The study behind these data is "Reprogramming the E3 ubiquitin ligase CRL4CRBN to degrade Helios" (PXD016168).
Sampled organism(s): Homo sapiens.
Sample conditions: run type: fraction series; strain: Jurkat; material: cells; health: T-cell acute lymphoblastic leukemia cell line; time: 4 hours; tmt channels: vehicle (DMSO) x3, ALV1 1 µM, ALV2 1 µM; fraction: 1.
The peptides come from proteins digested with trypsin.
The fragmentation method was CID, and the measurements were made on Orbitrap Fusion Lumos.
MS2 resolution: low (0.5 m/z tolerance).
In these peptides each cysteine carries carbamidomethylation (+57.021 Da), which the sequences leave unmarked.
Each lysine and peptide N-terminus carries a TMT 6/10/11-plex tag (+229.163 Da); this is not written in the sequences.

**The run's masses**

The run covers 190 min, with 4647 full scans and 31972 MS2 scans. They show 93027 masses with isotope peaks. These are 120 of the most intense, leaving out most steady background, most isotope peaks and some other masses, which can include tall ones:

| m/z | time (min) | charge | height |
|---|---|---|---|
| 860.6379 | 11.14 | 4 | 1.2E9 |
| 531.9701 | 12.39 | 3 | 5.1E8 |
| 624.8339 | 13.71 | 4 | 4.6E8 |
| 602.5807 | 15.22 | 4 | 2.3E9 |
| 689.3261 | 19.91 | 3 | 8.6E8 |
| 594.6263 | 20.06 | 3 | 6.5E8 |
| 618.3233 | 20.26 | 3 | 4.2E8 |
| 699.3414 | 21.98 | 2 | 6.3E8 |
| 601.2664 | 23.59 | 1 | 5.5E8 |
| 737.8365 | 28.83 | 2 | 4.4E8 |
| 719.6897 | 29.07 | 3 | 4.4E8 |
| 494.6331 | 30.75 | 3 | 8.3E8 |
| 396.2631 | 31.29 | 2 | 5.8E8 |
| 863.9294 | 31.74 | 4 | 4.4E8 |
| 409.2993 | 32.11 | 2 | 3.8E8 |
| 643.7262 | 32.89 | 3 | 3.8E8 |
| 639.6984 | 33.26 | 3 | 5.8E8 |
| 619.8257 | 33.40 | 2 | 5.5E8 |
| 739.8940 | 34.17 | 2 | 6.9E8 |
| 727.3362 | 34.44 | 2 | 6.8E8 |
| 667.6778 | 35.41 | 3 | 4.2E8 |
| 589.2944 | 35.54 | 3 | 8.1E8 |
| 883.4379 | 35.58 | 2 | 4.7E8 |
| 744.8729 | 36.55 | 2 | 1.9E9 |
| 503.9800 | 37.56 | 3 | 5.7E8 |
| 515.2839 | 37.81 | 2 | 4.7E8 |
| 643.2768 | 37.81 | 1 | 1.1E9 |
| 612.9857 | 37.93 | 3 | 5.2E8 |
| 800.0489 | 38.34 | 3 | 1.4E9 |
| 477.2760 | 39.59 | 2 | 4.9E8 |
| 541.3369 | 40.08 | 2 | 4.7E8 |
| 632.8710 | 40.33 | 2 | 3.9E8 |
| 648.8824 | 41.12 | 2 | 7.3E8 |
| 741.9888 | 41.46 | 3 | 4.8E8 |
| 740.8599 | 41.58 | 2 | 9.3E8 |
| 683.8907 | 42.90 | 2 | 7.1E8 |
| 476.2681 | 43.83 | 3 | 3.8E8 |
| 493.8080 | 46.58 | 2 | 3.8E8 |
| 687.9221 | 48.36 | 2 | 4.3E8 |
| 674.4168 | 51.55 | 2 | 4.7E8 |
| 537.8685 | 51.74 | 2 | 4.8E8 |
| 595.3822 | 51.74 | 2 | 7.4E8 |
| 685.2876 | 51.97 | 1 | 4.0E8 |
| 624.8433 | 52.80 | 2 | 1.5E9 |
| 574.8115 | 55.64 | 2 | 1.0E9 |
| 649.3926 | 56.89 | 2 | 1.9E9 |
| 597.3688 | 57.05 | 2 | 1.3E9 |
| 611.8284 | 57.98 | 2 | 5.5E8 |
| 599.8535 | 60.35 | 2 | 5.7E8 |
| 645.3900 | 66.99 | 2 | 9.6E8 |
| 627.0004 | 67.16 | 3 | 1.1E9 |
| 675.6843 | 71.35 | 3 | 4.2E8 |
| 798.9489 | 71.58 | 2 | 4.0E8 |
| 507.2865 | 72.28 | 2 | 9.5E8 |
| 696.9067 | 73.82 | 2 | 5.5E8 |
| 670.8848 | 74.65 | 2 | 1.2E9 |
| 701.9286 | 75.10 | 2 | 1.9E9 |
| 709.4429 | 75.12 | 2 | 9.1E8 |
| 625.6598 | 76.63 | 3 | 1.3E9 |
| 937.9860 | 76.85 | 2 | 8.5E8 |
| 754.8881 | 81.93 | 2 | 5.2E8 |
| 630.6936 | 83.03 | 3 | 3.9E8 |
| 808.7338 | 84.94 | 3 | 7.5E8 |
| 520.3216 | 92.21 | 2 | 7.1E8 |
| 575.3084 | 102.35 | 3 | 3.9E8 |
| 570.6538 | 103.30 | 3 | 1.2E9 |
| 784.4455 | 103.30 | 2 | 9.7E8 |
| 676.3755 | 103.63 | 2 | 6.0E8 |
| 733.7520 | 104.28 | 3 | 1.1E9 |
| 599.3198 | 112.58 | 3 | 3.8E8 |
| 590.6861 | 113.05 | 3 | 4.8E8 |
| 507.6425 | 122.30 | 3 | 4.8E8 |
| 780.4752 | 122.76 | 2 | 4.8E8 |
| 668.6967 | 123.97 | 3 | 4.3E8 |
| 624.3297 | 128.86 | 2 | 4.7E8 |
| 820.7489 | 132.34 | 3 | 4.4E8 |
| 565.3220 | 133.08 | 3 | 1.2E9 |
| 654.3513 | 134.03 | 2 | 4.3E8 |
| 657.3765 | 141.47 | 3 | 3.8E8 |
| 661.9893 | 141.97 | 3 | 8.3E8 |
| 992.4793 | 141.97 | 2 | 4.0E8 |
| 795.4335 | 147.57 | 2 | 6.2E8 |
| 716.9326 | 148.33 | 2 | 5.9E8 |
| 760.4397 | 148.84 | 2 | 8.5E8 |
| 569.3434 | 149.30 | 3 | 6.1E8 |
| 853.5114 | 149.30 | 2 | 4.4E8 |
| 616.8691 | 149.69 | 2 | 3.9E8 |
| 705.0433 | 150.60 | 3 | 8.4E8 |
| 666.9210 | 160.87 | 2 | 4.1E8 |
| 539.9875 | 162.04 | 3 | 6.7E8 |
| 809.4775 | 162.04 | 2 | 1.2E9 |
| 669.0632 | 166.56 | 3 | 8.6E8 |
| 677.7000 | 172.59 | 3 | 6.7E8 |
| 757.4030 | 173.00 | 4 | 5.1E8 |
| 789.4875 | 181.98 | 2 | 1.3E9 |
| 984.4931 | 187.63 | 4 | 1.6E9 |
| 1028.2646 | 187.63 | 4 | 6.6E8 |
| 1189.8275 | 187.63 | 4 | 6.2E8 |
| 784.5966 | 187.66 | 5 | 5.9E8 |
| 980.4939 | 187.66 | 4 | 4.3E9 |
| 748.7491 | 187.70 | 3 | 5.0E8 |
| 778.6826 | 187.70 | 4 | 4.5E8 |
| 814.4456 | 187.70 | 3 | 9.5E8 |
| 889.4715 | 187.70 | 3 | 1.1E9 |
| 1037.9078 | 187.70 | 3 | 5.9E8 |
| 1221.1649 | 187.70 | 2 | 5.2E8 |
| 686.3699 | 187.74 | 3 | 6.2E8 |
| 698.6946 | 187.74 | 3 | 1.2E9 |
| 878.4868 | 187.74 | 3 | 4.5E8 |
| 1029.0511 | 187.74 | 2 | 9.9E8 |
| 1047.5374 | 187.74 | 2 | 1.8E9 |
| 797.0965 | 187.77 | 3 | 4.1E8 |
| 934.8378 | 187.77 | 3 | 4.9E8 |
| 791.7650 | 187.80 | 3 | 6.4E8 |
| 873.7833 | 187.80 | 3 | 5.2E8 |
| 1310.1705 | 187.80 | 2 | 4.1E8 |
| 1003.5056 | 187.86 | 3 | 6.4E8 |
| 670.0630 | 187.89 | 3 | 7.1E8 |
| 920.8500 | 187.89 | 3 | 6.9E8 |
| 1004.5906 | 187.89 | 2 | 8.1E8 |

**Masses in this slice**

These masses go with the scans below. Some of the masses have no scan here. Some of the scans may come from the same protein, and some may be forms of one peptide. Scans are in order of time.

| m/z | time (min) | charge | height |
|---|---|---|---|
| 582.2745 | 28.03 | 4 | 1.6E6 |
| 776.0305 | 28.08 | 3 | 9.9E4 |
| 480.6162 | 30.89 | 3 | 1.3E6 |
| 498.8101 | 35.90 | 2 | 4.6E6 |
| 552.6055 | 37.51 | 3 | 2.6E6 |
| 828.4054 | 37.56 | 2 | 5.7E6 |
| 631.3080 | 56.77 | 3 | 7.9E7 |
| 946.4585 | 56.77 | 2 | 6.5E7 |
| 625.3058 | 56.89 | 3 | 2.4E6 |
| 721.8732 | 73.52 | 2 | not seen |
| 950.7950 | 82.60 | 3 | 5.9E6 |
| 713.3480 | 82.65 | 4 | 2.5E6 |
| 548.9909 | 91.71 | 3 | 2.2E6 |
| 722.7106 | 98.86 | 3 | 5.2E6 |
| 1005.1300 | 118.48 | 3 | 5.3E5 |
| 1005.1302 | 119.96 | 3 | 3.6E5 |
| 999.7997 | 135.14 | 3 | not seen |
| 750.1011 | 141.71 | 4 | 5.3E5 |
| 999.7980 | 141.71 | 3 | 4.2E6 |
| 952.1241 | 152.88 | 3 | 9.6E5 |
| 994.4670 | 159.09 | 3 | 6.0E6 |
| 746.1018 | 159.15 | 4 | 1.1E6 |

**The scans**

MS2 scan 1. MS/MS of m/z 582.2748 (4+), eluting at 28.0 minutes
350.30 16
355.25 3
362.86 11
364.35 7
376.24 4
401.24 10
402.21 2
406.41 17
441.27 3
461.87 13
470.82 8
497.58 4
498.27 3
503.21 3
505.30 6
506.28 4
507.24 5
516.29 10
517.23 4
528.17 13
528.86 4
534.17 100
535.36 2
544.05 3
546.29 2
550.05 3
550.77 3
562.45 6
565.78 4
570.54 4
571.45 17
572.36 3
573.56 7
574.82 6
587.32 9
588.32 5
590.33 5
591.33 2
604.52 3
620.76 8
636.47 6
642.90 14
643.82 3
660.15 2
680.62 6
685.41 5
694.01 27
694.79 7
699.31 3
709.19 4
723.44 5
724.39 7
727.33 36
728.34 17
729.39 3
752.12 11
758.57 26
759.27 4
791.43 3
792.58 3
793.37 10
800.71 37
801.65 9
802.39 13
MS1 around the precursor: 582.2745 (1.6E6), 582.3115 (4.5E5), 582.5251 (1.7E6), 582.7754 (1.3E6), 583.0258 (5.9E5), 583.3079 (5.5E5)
Peak assignments: y3 +LLR = 401.24, y4 +D = 516.29, y5 +A = 587.32, y6 +H = 724.39, y6++ = 362.86, y7++ +S = 406.41, y8++ +E = 470.82, y13++ = 752.12, y14++ +P = 800.71, y14+++ = 534.17, b2 +LC = 503.21, b3 +S = 590.33, b4 +H = 727.33, b10++ = 694.01, b11++ +E = 758.57, y4-H2O = 498.27, y9++ or y14-H2O+++ = 528.17, y3 isotope = 402.21, y4 isotope = 517.23, b3 isotope = 591.33, b4 isotope = 728.34
Peptide: LCSHPGCTEDESHADLLR
Confidence: 99%
Protein: Ankyrin repeat and SOCS box protein 6 (ASB6, Q9NWX5)

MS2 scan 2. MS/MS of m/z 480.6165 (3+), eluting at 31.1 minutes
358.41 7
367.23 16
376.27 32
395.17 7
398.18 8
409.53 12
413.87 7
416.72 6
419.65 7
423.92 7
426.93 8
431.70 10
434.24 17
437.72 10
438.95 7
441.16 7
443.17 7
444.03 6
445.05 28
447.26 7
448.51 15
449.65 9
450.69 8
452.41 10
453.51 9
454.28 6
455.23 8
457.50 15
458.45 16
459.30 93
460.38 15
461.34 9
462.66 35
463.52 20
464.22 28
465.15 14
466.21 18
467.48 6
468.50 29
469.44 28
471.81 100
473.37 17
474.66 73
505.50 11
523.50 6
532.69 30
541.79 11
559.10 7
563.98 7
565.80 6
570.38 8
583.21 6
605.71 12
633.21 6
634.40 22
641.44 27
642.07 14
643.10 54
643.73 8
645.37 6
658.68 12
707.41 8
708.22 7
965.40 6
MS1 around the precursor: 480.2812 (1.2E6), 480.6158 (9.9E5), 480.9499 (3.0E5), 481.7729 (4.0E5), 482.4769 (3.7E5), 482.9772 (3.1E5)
Peak assignments: y1 +K = 376.27, y6++ = 468.50, y7++ +M[+15.9949] = 541.79, y2-H2O = 473.37, y6-H2O++ = 459.30, precursor-H2O+++ = 474.66
Peptide: QM[+15.9949]ALFLDK
Confidence: 75%
Protein: Erythroid differentiation-related factor 1 (EDRF1, Q3B7T1), if the peptide is right

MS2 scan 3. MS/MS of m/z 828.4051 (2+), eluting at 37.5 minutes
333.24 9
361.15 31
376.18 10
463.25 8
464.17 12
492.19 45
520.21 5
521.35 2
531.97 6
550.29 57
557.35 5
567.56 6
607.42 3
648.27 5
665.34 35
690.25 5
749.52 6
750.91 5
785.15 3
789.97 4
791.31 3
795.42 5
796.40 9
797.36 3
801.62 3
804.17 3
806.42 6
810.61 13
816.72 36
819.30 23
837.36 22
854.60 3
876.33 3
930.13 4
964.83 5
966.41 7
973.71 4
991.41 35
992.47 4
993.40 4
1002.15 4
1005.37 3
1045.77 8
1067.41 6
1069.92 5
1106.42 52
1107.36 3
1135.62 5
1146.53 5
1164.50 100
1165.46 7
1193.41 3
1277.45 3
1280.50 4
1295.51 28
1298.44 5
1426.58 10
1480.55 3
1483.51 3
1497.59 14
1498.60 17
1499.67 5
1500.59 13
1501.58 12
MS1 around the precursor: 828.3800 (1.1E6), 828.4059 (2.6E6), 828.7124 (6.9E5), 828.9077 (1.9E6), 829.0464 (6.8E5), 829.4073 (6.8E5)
Peak assignments: y1 +K = 376.18, y2 +S = 463.25, y3 +S = 550.29, y4 +D = 665.34, y6 +GD = 837.36, y7 +E = 966.41, y8 +T = 1067.41, y9 +P = 1164.50, y10 +M = 1295.51, b1 +M = 361.15, b2 +M = 492.19, b4 +PT = 690.25, b6 +EG = 876.33, b7 +D = 991.41, b8 +D = 1106.42, b9 +S = 1193.41, b10 +S = 1280.50, y9-H2O = 1146.53, y10-H2O = 1277.45, a1 = 333.24, a2 = 464.17, a5 = 791.31, b7 isotope = 992.47, b8 isotope = 1107.36
Peptide: MMPTEGDDSSK
Confidence: 99%
Protein: Ubiquitin carboxyl-terminal hydrolase 7 (USP7, Q93009)

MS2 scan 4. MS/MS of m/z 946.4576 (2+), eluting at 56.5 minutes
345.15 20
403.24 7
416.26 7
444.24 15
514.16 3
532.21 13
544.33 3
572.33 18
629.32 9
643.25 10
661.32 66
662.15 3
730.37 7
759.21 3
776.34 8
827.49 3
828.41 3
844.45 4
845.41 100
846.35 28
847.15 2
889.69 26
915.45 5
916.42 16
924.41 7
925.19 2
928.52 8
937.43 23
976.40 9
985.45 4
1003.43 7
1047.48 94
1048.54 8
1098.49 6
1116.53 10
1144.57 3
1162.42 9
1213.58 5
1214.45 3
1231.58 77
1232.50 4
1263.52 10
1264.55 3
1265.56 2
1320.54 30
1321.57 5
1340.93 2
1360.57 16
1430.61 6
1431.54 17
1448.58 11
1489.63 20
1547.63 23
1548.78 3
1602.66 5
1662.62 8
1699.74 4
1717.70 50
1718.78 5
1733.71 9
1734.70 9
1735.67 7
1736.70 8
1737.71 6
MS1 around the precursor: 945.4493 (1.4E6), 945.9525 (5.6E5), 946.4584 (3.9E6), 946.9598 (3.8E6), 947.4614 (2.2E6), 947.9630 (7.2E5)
Peak assignments: y3 +LDR = 403.24, y4 +E = 532.21, y5 +E = 661.32, y6 +D = 776.34, y8 +SL = 976.40, y9 +A = 1047.48, y10 +D = 1162.42, y11 +T = 1263.52, y12 +G = 1320.54, y13 +Q = 1448.58, y14 +V = 1547.63, b1 +D = 345.15, b2 +V = 444.24, b3 +Q = 572.33, b4 +G = 629.32, b5 +T = 730.37, b6 +D = 845.41, b7 +A = 916.42, b8 +S = 1003.43, b9 +L = 1116.53, b10 +D = 1231.58, b11 +E = 1360.57, b12 +E = 1489.63, b13 +L = 1602.66, b14 +D = 1717.70, y4-H2O = 514.16, y5-H2O = 643.25, y6-NH3 = 759.21, y10-H2O = 1144.57, y13-H2O = 1430.61, y13-NH3 = 1431.54, b6-H2O = 827.49, b6-NH3 = 828.41, b8-H2O = 985.45, b9-H2O = 1098.49, b10-H2O = 1213.58, b14-H2O = 1699.74, a2 = 416.26, a3 = 544.33, precursor-H2O++ = 937.43, y5 isotope = 662.15, b6 isotope = 846.35, y9 isotope = 1048.54, b10 isotope = 1232.50, y11 isotope = 1264.55, y12 isotope = 1321.57, y14 isotope = 1548.78, b14 isotope = 1718.78
Peptide: DVQGTDASLDEELDR
Confidence: 99%
Protein: Stomatin-like protein 2, mitochondrial (STOML2, Q9UJZ1)

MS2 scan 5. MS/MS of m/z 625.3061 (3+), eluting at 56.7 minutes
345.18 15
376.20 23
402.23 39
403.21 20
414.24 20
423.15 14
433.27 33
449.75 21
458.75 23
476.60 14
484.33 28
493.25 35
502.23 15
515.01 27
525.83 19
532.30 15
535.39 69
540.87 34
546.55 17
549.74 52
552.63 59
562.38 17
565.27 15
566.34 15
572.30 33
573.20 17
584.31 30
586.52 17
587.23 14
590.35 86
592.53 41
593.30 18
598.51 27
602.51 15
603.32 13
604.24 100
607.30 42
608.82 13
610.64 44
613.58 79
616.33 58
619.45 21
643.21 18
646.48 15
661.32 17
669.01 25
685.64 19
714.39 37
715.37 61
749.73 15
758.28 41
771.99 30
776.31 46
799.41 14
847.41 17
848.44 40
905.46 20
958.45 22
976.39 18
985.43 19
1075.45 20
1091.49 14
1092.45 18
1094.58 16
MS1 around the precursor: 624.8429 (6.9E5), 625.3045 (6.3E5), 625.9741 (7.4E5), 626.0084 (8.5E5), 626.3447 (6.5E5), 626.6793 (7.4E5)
Peak assignments: y4 = 532.30, y5 +E = 661.32, y6 +D = 776.31, y8 +SL = 976.39, b1 +D = 345.18, b3 +VQ = 572.30, b7++ = 449.75, b8 +S = 985.43, b8++ = 493.25, b9++ +L = 549.74, b10++ +D = 607.30, b9-H2O++ = 540.87, b10-H2O++ = 598.51, precursor-H2O+++ = 619.45, b3 isotope = 573.20
Peptide: DVQGT[-18.0106]DASLDEELDR
Confidence: 35%
Other candidates: DVQGTD[-18.0106]ASLDEELDR 30%; DVQGTDAS[-18.0106]LDEELDR 20%
Protein: Stomatin-like protein 2, mitochondrial (STOML2, Q9UJZ1)

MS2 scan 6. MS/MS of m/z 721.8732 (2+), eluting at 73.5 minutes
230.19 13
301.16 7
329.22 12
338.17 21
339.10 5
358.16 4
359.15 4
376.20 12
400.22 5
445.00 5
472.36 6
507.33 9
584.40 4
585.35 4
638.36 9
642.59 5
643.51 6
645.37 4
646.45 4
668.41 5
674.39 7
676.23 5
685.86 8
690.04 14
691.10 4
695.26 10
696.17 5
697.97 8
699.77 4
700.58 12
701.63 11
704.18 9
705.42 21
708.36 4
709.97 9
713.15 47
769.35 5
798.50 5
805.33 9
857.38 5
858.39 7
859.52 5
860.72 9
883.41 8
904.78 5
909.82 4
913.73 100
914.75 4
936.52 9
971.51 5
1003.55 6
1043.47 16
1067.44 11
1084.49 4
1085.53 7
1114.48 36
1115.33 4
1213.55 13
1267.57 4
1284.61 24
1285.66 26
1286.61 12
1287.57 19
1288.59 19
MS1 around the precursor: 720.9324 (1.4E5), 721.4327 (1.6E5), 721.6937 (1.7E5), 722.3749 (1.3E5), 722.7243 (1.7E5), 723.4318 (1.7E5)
Peak assignments: y1 +K = 376.20, y2 +M = 507.33, y3 +M = 638.36, y4 +M = 769.35, y5 +N = 883.41, y6 +C = 1043.47, y7 +A = 1114.48, b1 +V = 329.22, b2 +A = 400.22, b4 +CN = 674.39, b5 +M = 805.33, b6 +M = 936.52, b7 +M = 1067.44, a1 = 301.16, precursor-H2O++ = 713.15, y7 isotope = 1115.33
Peptide: VACNMMMK
Confidence: 99%
Protein: Erythroid differentiation-related factor 1 (EDRF1, Q3B7T1)

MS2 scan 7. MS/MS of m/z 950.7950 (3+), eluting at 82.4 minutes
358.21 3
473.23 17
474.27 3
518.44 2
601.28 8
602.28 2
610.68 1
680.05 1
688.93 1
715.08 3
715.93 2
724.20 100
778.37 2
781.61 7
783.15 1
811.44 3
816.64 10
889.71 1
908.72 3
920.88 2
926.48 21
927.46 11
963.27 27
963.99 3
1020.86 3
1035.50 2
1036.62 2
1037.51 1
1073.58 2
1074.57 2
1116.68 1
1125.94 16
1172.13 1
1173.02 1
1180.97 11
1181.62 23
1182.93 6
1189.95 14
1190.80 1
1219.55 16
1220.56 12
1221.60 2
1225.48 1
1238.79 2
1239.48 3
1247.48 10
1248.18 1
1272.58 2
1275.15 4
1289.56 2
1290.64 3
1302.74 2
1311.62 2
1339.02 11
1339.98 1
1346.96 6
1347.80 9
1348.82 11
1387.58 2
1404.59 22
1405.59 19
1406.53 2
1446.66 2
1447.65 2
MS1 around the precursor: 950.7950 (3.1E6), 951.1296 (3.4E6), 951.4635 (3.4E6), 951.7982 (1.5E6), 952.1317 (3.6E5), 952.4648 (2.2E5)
Peak assignments: y8 = 1035.50, y10 +PS = 1219.55, y12 +AR = 1446.66, y12++ = 724.20, y13++ +D = 781.61, y16++ +FSE = 963.27, y19++ +PID = 1125.94, y20++ +Q = 1189.95, y21++ +D = 1247.48, b1 +Q = 358.21, b2 +D = 473.23, b3 +Q = 601.28, b5 +PI = 811.44, b6 +D = 926.48, b7 +F = 1073.58, b10 +SED = 1404.59, b12++ +AR = 816.64, b14++ +PS = 908.72, b21++ = 1339.02, y12-H2O++ = 715.08, y20-NH3++ or y20-H2O++ = 1180.97, b2 isotope = 474.27, b3 isotope = 602.28, b6 isotope = 927.46, b7 isotope = 1074.57, y10 isotope = 1220.56, b10 isotope = 1405.59, y12 isotope = 1447.65
Peptide: QDQPIDFSEDARPSPCYQLAQR
Confidence: 99%
Protein: Large ribosomal subunit protein mL38 (MRPL38, Q96DV4)

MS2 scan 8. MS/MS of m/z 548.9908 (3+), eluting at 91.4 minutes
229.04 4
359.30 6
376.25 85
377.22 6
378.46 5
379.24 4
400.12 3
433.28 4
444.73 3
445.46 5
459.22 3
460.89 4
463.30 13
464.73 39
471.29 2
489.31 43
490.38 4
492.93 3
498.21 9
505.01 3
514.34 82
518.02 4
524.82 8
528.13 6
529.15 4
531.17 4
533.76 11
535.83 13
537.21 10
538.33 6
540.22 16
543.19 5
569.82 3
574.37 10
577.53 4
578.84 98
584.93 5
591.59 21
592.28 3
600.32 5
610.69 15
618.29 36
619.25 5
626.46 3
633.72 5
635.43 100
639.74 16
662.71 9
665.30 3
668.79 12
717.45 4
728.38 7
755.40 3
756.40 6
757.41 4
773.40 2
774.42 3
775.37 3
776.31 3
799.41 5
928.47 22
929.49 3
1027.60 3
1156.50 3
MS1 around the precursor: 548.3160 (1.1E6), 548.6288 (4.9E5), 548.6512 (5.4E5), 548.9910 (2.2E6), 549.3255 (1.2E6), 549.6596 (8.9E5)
Peak assignments: y1 +K = 376.25, y2 +L = 489.31, y3 +E = 618.29, y4 +V = 717.45, y6++ +AE = 459.22, b4 = 728.38, b5 +A = 799.41, b6 +E = 928.47, b6++ = 464.73, b7 +V = 1027.60, b7++ = 514.34, b8 +E = 1156.50, b8++ = 578.84, b9++ +L = 635.43, y2-H2O = 471.29, y3-H2O = 600.32, b8-H2O++ = 569.82, y1 isotope = 377.22, y2 isotope = 490.38, y3 isotope = 619.25, b6 isotope = 929.49
Peptide: QQLEAEVELK
Confidence: 99%
Protein: Calmodulin-regulated spectrin-associated protein 1 (CAMSAP1, Q5T5Y3)

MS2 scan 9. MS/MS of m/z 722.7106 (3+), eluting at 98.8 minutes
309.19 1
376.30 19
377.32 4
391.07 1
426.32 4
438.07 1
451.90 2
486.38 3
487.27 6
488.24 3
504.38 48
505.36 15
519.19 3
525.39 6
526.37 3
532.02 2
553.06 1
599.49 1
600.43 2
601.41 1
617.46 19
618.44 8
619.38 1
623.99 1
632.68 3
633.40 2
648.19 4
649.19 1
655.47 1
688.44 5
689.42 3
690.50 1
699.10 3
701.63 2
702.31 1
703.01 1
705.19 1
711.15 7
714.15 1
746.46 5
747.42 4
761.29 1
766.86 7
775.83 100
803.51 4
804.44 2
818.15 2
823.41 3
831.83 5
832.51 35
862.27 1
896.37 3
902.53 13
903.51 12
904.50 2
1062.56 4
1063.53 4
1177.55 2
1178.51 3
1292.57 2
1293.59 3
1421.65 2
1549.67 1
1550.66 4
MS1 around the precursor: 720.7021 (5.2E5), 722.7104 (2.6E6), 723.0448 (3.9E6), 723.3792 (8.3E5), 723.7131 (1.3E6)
Peak assignments: y1 +K = 376.30, y2 +Q = 504.38, y3 +I = 617.46, y4 +E = 746.46, y8++ = 632.68, b2 +PV = 426.32, b3 +V = 525.39, b4 +Y = 688.44, b5 +D = 803.51, b6 +V = 902.53, b7 +C = 1062.56, b8 +D = 1177.55, b10++ +DQ = 711.15, b11++ +E = 775.83, b12++ +I = 831.83, y2-H2O = 486.38, y2-NH3 = 487.27, y1 isotope = 377.32, y2-NH3 isotope = 488.24, y2 isotope = 505.36, b3 isotope = 526.37, y3 isotope = 618.44, b4 isotope = 689.42, b5 isotope = 804.44
Peptide: PVVYDVCDDQEIQK
Confidence: 99%
Protein: Nesprin-2 (SYNE2, Q8WXH0)

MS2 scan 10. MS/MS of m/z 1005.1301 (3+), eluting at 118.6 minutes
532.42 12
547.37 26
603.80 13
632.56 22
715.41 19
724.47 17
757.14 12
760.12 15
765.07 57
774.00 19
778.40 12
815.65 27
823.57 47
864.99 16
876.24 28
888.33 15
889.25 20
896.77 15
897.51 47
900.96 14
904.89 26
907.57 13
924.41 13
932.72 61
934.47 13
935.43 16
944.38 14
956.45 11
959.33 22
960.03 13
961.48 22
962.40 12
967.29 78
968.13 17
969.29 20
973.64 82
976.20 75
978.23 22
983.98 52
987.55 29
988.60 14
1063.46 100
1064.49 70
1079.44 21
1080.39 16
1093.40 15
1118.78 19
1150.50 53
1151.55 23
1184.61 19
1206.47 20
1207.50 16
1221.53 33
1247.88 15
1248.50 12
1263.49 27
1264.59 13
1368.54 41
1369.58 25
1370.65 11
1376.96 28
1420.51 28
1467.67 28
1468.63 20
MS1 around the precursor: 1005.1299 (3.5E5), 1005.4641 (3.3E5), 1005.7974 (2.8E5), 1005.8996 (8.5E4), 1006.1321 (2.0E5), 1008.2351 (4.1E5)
Peak assignments: y7 = 778.40, y10 +PGM = 1063.46, y10++ = 532.42, y11 +S = 1150.50, y12 +A = 1221.53, y13 +M[+15.9949] = 1368.54, y14 +V = 1467.67, y18++ = 904.89, b7 = 1093.40, b7++ = 547.37, b8 +I = 1206.47, b8++ = 603.80, b9 +G = 1263.49, b11++ +PS = 724.47, b12++ +V = 774.00, b13++ +V = 823.57, b14++ +M[+15.9949] = 896.77, b15++ +A = 932.72, b16++ +S = 976.20, b19++ +PGM = 1118.78, b21++ +MQ = 1248.50, y10 isotope = 1064.49, y11 isotope = 1151.55, b8 isotope = 1207.50, b9 isotope = 1264.59, y13 isotope = 1369.58, y14 isotope = 1468.63
Peptide: SM[+15.9949]DHFDDIGPSVVM[+15.9949]ASPGMMQSGLSR
Confidence: 99%
Protein: Cleavage and polyadenylation specificity factor subunit 3 (CPSF3, Q9UKF6)

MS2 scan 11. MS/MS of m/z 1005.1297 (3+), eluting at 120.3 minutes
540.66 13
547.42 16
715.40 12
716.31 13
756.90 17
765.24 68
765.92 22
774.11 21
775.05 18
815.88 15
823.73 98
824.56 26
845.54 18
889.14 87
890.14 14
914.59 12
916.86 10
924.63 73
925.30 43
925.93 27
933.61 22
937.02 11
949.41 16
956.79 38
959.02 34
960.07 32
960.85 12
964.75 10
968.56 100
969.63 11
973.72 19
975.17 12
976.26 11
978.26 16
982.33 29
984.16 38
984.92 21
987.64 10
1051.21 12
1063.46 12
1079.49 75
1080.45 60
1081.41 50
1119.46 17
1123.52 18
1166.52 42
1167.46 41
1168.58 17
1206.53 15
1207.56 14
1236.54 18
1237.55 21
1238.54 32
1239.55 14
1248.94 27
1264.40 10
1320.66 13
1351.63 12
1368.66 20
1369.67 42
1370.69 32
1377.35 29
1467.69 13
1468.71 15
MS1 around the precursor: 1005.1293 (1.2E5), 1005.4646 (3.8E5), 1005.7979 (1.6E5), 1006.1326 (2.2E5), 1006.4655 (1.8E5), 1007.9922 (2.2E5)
The same precursor as scan 10, but 2 min later. A modification may sit on another residue here, which would move the fragments between the two sites. Shared peaks include that scan's b7++, b8, b12++, b13++, y13 and y14.
Peak assignments: y8 = 925.30, y9 +G = 982.33, y10 +P = 1079.49, y11 +S = 1166.52, y12 +A = 1237.55, y13 +M = 1368.66, y14 +V = 1467.69, b4 = 716.31, b6 +FD = 978.26, b7++ +D = 547.42, b8 +I = 1206.53, b12++ = 774.11, b13++ +V = 823.73, b14++ +M = 889.14, b15++ +A = 924.63, b16-H2O++ = 959.02, y10 isotope = 1080.45, b8 isotope = 1207.56, y14 isotope = 1468.71
Peptide: SM[+15.9949]DHFDDIGPSVVMASPGMM[+15.9949]QSGLSR
Confidence: 60%
Other candidates: SM[+15.9949]DHFDDIGPSVVMASPGM[+15.9949]MQSGLSR 30%
Protein: Cleavage and polyadenylation specificity factor subunit 3 (CPSF3, Q9UKF6)

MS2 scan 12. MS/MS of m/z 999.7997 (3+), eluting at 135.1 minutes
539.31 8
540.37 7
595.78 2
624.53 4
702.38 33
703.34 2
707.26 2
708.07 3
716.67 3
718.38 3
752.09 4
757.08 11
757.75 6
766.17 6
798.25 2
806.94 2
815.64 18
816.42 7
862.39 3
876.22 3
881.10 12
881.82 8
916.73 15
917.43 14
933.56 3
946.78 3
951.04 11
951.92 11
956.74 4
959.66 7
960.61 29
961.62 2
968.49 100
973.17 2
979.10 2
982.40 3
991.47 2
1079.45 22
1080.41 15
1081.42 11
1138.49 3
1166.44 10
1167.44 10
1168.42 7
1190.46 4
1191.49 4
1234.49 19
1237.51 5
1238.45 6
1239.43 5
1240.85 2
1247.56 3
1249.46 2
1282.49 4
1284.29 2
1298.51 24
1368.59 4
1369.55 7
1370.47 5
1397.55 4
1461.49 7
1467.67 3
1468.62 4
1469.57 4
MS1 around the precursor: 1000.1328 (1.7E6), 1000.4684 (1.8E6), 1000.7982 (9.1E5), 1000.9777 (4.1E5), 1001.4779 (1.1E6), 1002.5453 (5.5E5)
Relative to scan 10, the neutral mass is about 15.99 Da lighter. The peaks in common include that scan's y14. Moved by the same mass, divided by the ion's charge: scan 10's b8 to 1190.46, b9 to 1247.56, b13++ to 815.64.
Peak assignments: y9 = 982.40, y10 +P = 1079.45, y11 +S = 1166.44, y12 +A = 1237.51, y14 +VM = 1467.67, b8 = 1190.46, b9 +G = 1247.56, b13++ = 815.64, b14++ +M = 881.10, b15++ +A = 916.73, b12-H2O++ = 757.08, b16-H2O++ = 951.04, y10 isotope = 1080.41
Peptide: SMDHFDDIGPSVVMASPGMM[+15.9949]QSGLSR
Confidence: 50%
Other candidates: SMDHFDDIGPSVVMASPGM[+15.9949]MQSGLSR 40%
Protein: Cleavage and polyadenylation specificity factor subunit 3 (CPSF3, Q9UKF6)

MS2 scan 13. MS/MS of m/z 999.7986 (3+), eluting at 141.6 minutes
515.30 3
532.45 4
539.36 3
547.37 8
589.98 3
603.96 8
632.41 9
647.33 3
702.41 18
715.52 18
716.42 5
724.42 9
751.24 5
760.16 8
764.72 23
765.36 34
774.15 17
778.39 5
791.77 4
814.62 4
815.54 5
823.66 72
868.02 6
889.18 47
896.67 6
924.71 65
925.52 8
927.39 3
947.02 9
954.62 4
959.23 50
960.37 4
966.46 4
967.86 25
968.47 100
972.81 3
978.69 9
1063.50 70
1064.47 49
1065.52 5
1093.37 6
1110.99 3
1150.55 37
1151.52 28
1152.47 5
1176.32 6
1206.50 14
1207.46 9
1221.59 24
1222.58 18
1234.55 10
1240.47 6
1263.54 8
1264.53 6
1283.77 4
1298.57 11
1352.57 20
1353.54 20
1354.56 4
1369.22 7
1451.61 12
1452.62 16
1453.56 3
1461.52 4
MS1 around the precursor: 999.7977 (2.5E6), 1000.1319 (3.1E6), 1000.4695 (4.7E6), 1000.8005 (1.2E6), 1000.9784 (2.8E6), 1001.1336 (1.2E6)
Relative to scan 10, the neutral mass is about 15.99 Da lighter. The peaks in common include scan 10's b9, b11++, b12++, b13++, y7, y10, y11 and y12. Moved by the same mass, divided by the ion's charge: scan 10's b14++ to 889.18, b15++ to 924.71, b16++ to 967.86, y13 to 1352.57, y14 to 1451.61.
Peak assignments: y6 = 647.33, y7 +M = 778.39, y9 +GM = 966.46, y10 +P = 1063.50, y11 +S = 1150.55, y12 +A = 1221.59, y13 +M = 1352.57, y14 +V = 1451.61, y17++ +PSV = 868.02, y18++ +G = 896.67, b7 = 1093.37, b7++ = 547.37, b8 +I = 1206.50, b8++ = 603.96, b9 +G = 1263.54, b9++ = 632.41, b11++ +PS = 724.42, b12++ +V = 774.15, b13++ +V = 823.66, b14++ +M = 889.18, b15++ +A = 924.71, b16++ +S = 967.86, b22++ = 1283.77, y10 isotope = 1064.47, y11 isotope = 1151.52, b8 isotope = 1207.46, y12 isotope = 1222.58, b9 isotope = 1264.53, y13 isotope = 1353.54
Peptide: SM[+15.9949]DHFDDIGPSVVMASPGMMQSGLSR
Confidence: 99%
Protein: Cleavage and polyadenylation specificity factor subunit 3 (CPSF3, Q9UKF6)

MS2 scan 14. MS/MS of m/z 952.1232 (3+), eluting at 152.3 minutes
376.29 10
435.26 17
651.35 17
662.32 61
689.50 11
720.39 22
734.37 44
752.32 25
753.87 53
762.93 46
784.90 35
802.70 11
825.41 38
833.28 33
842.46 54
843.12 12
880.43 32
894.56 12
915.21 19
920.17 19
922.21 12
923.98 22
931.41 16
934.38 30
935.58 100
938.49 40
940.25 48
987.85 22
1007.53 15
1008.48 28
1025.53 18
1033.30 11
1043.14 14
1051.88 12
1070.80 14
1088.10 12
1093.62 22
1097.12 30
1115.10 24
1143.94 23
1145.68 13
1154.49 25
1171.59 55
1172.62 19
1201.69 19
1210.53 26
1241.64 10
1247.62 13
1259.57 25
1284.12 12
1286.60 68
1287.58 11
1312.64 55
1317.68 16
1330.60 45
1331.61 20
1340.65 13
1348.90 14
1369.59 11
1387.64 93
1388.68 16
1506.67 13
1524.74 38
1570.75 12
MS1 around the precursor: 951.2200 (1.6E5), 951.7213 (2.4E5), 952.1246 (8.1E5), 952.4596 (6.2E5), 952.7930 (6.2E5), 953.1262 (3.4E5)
Peak assignments: y3 +FIR = 435.26, y5 +SE = 651.35, y6 +T = 752.32, y7 +Q = 880.43, y8 +Q = 1008.48, y9 +Y = 1171.59, y10 +D = 1286.60, y11 +T = 1387.64, y12 +H = 1524.74, y12++ = 762.93, y18++ = 1097.12, y21++ +SVD = 1247.62, b4 = 662.32, b5 +Y = 825.41, b6 +I = 938.49, b7 +S = 1025.53, b9 +FS = 1259.57, b10 +A = 1330.60, b11++ +H = 734.37, b12++ +T = 784.90, b14++ +DY = 923.98, b15++ +Q = 987.85, b16++ +Q = 1051.88, b19++ +TSE = 1210.53, b20++ +F = 1284.12, b21++ +I = 1340.65, y11-H2O = 1369.59, y12-H2O = 1506.67, y18-H2O++ = 1088.10, b7-H2O = 1007.53, b9-H2O = 1241.64, b10-H2O = 1312.64, b16-H2O++ = 1043.14, b17-H2O++ = 1093.62, b19-H2O++ = 1201.69, y10 isotope = 1287.58, b10 isotope = 1331.61, y11 isotope = 1388.68
Peptide: MSVDYISFSAHTDYQQTSEFIR
Confidence: 99%
Protein: Cleavage and polyadenylation specificity factor subunit 3 (CPSF3, Q9UKF6)

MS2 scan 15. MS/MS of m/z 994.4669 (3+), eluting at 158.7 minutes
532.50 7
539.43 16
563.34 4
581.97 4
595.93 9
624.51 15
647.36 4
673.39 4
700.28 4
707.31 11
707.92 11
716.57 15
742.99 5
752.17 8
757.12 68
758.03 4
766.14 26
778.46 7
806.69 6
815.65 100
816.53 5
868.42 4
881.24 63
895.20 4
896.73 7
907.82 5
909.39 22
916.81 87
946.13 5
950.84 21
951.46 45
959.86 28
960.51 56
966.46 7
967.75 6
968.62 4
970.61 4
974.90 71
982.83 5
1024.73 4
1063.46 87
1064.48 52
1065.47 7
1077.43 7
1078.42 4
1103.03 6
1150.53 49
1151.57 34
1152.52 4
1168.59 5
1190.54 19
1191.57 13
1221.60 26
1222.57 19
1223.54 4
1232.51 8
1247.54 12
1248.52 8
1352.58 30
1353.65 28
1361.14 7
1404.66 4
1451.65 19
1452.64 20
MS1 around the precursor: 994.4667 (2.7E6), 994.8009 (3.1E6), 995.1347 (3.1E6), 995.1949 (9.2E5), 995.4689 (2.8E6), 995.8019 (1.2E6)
Compared with scan 13, the neutral mass is about 16.00 Da lighter. Shared peaks include that scan's y7, y9, y10, y11, y12, y13, y14 and y17++. Moved by the same mass, divided by the ion's charge: scan 13's b7 to 1077.43, b7++ to 539.43, b8 to 1190.54, b8++ to 595.93, b9 to 1247.54.
Peak assignments: y6 = 647.36, y7 +M = 778.46, y8 +M = 909.39, y9 +G = 966.46, y10 +P = 1063.46, y11 +S = 1150.53, y12 +A = 1221.60, y13 +M = 1352.58, y14 +V = 1451.65, y17++ +PSV = 868.42, b3 +SMD = 563.34, b4 +H = 700.28, b7 +FDD = 1077.43, b7++ = 539.43, b8 +I = 1190.54, b8++ = 595.93, b9 +G = 1247.54, b9++ = 624.51, b11++ +PS = 716.57, b12++ +V = 766.14, b13++ +V = 815.65, b14++ +M = 881.24, b15++ +A = 916.81, b16++ +S = 959.86, b21++ = 1232.51, b16-H2O++ = 950.84, y10 isotope = 1064.48, b7 isotope = 1078.42, y11 isotope = 1151.57, b8 isotope = 1191.57, y12 isotope = 1222.57, b9 isotope = 1248.52, y13 isotope = 1353.65, y14 isotope = 1452.64
Peptide: SMDHFDDIGPSVVMASPGMMQSGLSR
Confidence: 99%
Protein: Cleavage and polyadenylation specificity factor subunit 3 (CPSF3, Q9UKF6)

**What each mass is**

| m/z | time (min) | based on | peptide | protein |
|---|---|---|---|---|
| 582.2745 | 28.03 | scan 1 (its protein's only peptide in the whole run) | LCSHPGCTEDESHADLLR | ASB6 (rests on one peptide) |
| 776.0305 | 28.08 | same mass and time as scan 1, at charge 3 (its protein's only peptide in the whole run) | LCSHPGCTEDESHADLLR | ASB6 (rests on one peptide) |
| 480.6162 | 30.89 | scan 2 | QM[+15.9949]ALFLDK (uncertain) | EDRF1, if the peptide is right |
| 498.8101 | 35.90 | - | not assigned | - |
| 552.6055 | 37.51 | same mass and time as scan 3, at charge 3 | MMPTEGDDSSK | USP7 |
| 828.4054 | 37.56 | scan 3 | MMPTEGDDSSK | USP7 |
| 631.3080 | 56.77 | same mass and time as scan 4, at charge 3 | DVQGTDASLDEELDR | STOML2 |
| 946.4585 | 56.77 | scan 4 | DVQGTDASLDEELDR | STOML2 |
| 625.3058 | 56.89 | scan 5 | DVQGT[-18.0106]DASLDEELDR (site uncertain) | STOML2 |
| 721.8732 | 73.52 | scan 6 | VACNMMMK | EDRF1 |
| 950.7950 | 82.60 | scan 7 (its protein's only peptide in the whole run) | QDQPIDFSEDARPSPCYQLAQR | MRPL38 (rests on one peptide) |
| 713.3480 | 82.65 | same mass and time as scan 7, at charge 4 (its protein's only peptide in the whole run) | QDQPIDFSEDARPSPCYQLAQR | MRPL38 (rests on one peptide) |
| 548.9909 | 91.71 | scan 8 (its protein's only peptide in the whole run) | QQLEAEVELK | CAMSAP1 (rests on one peptide) |
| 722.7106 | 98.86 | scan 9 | PVVYDVCDDQEIQK | SYNE2 |
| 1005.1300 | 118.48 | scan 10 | SM[+15.9949]DHFDDIGPSVVM[+15.9949]ASPGMMQSGLSR | CPSF3 |
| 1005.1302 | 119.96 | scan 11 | SM[+15.9949]DHFDDIGPSVVMASPGMM[+15.9949]QSGLSR (site uncertain) | CPSF3 |
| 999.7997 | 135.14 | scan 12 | SMDHFDDIGPSVVMASPGMM[+15.9949]QSGLSR (site uncertain) | CPSF3 |
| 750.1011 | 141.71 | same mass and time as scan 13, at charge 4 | SM[+15.9949]DHFDDIGPSVVMASPGMMQSGLSR | CPSF3 |
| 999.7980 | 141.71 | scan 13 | SM[+15.9949]DHFDDIGPSVVMASPGMMQSGLSR | CPSF3 |
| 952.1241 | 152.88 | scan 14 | MSVDYISFSAHTDYQQTSEFIR | CPSF3 |
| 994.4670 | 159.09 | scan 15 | SMDHFDDIGPSVVMASPGMMQSGLSR | CPSF3 |
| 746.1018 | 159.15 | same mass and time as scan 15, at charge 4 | SMDHFDDIGPSVVMASPGMMQSGLSR | CPSF3 |

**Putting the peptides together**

- Scans 10, 11, 12, 13, 14 and 15: 2 peptides of Cleavage and polyadenylation specificity factor subunit 3 (CPSF3, Q9UKF6). These scans cover residues 313-338 and 386-407 of its 684 residues.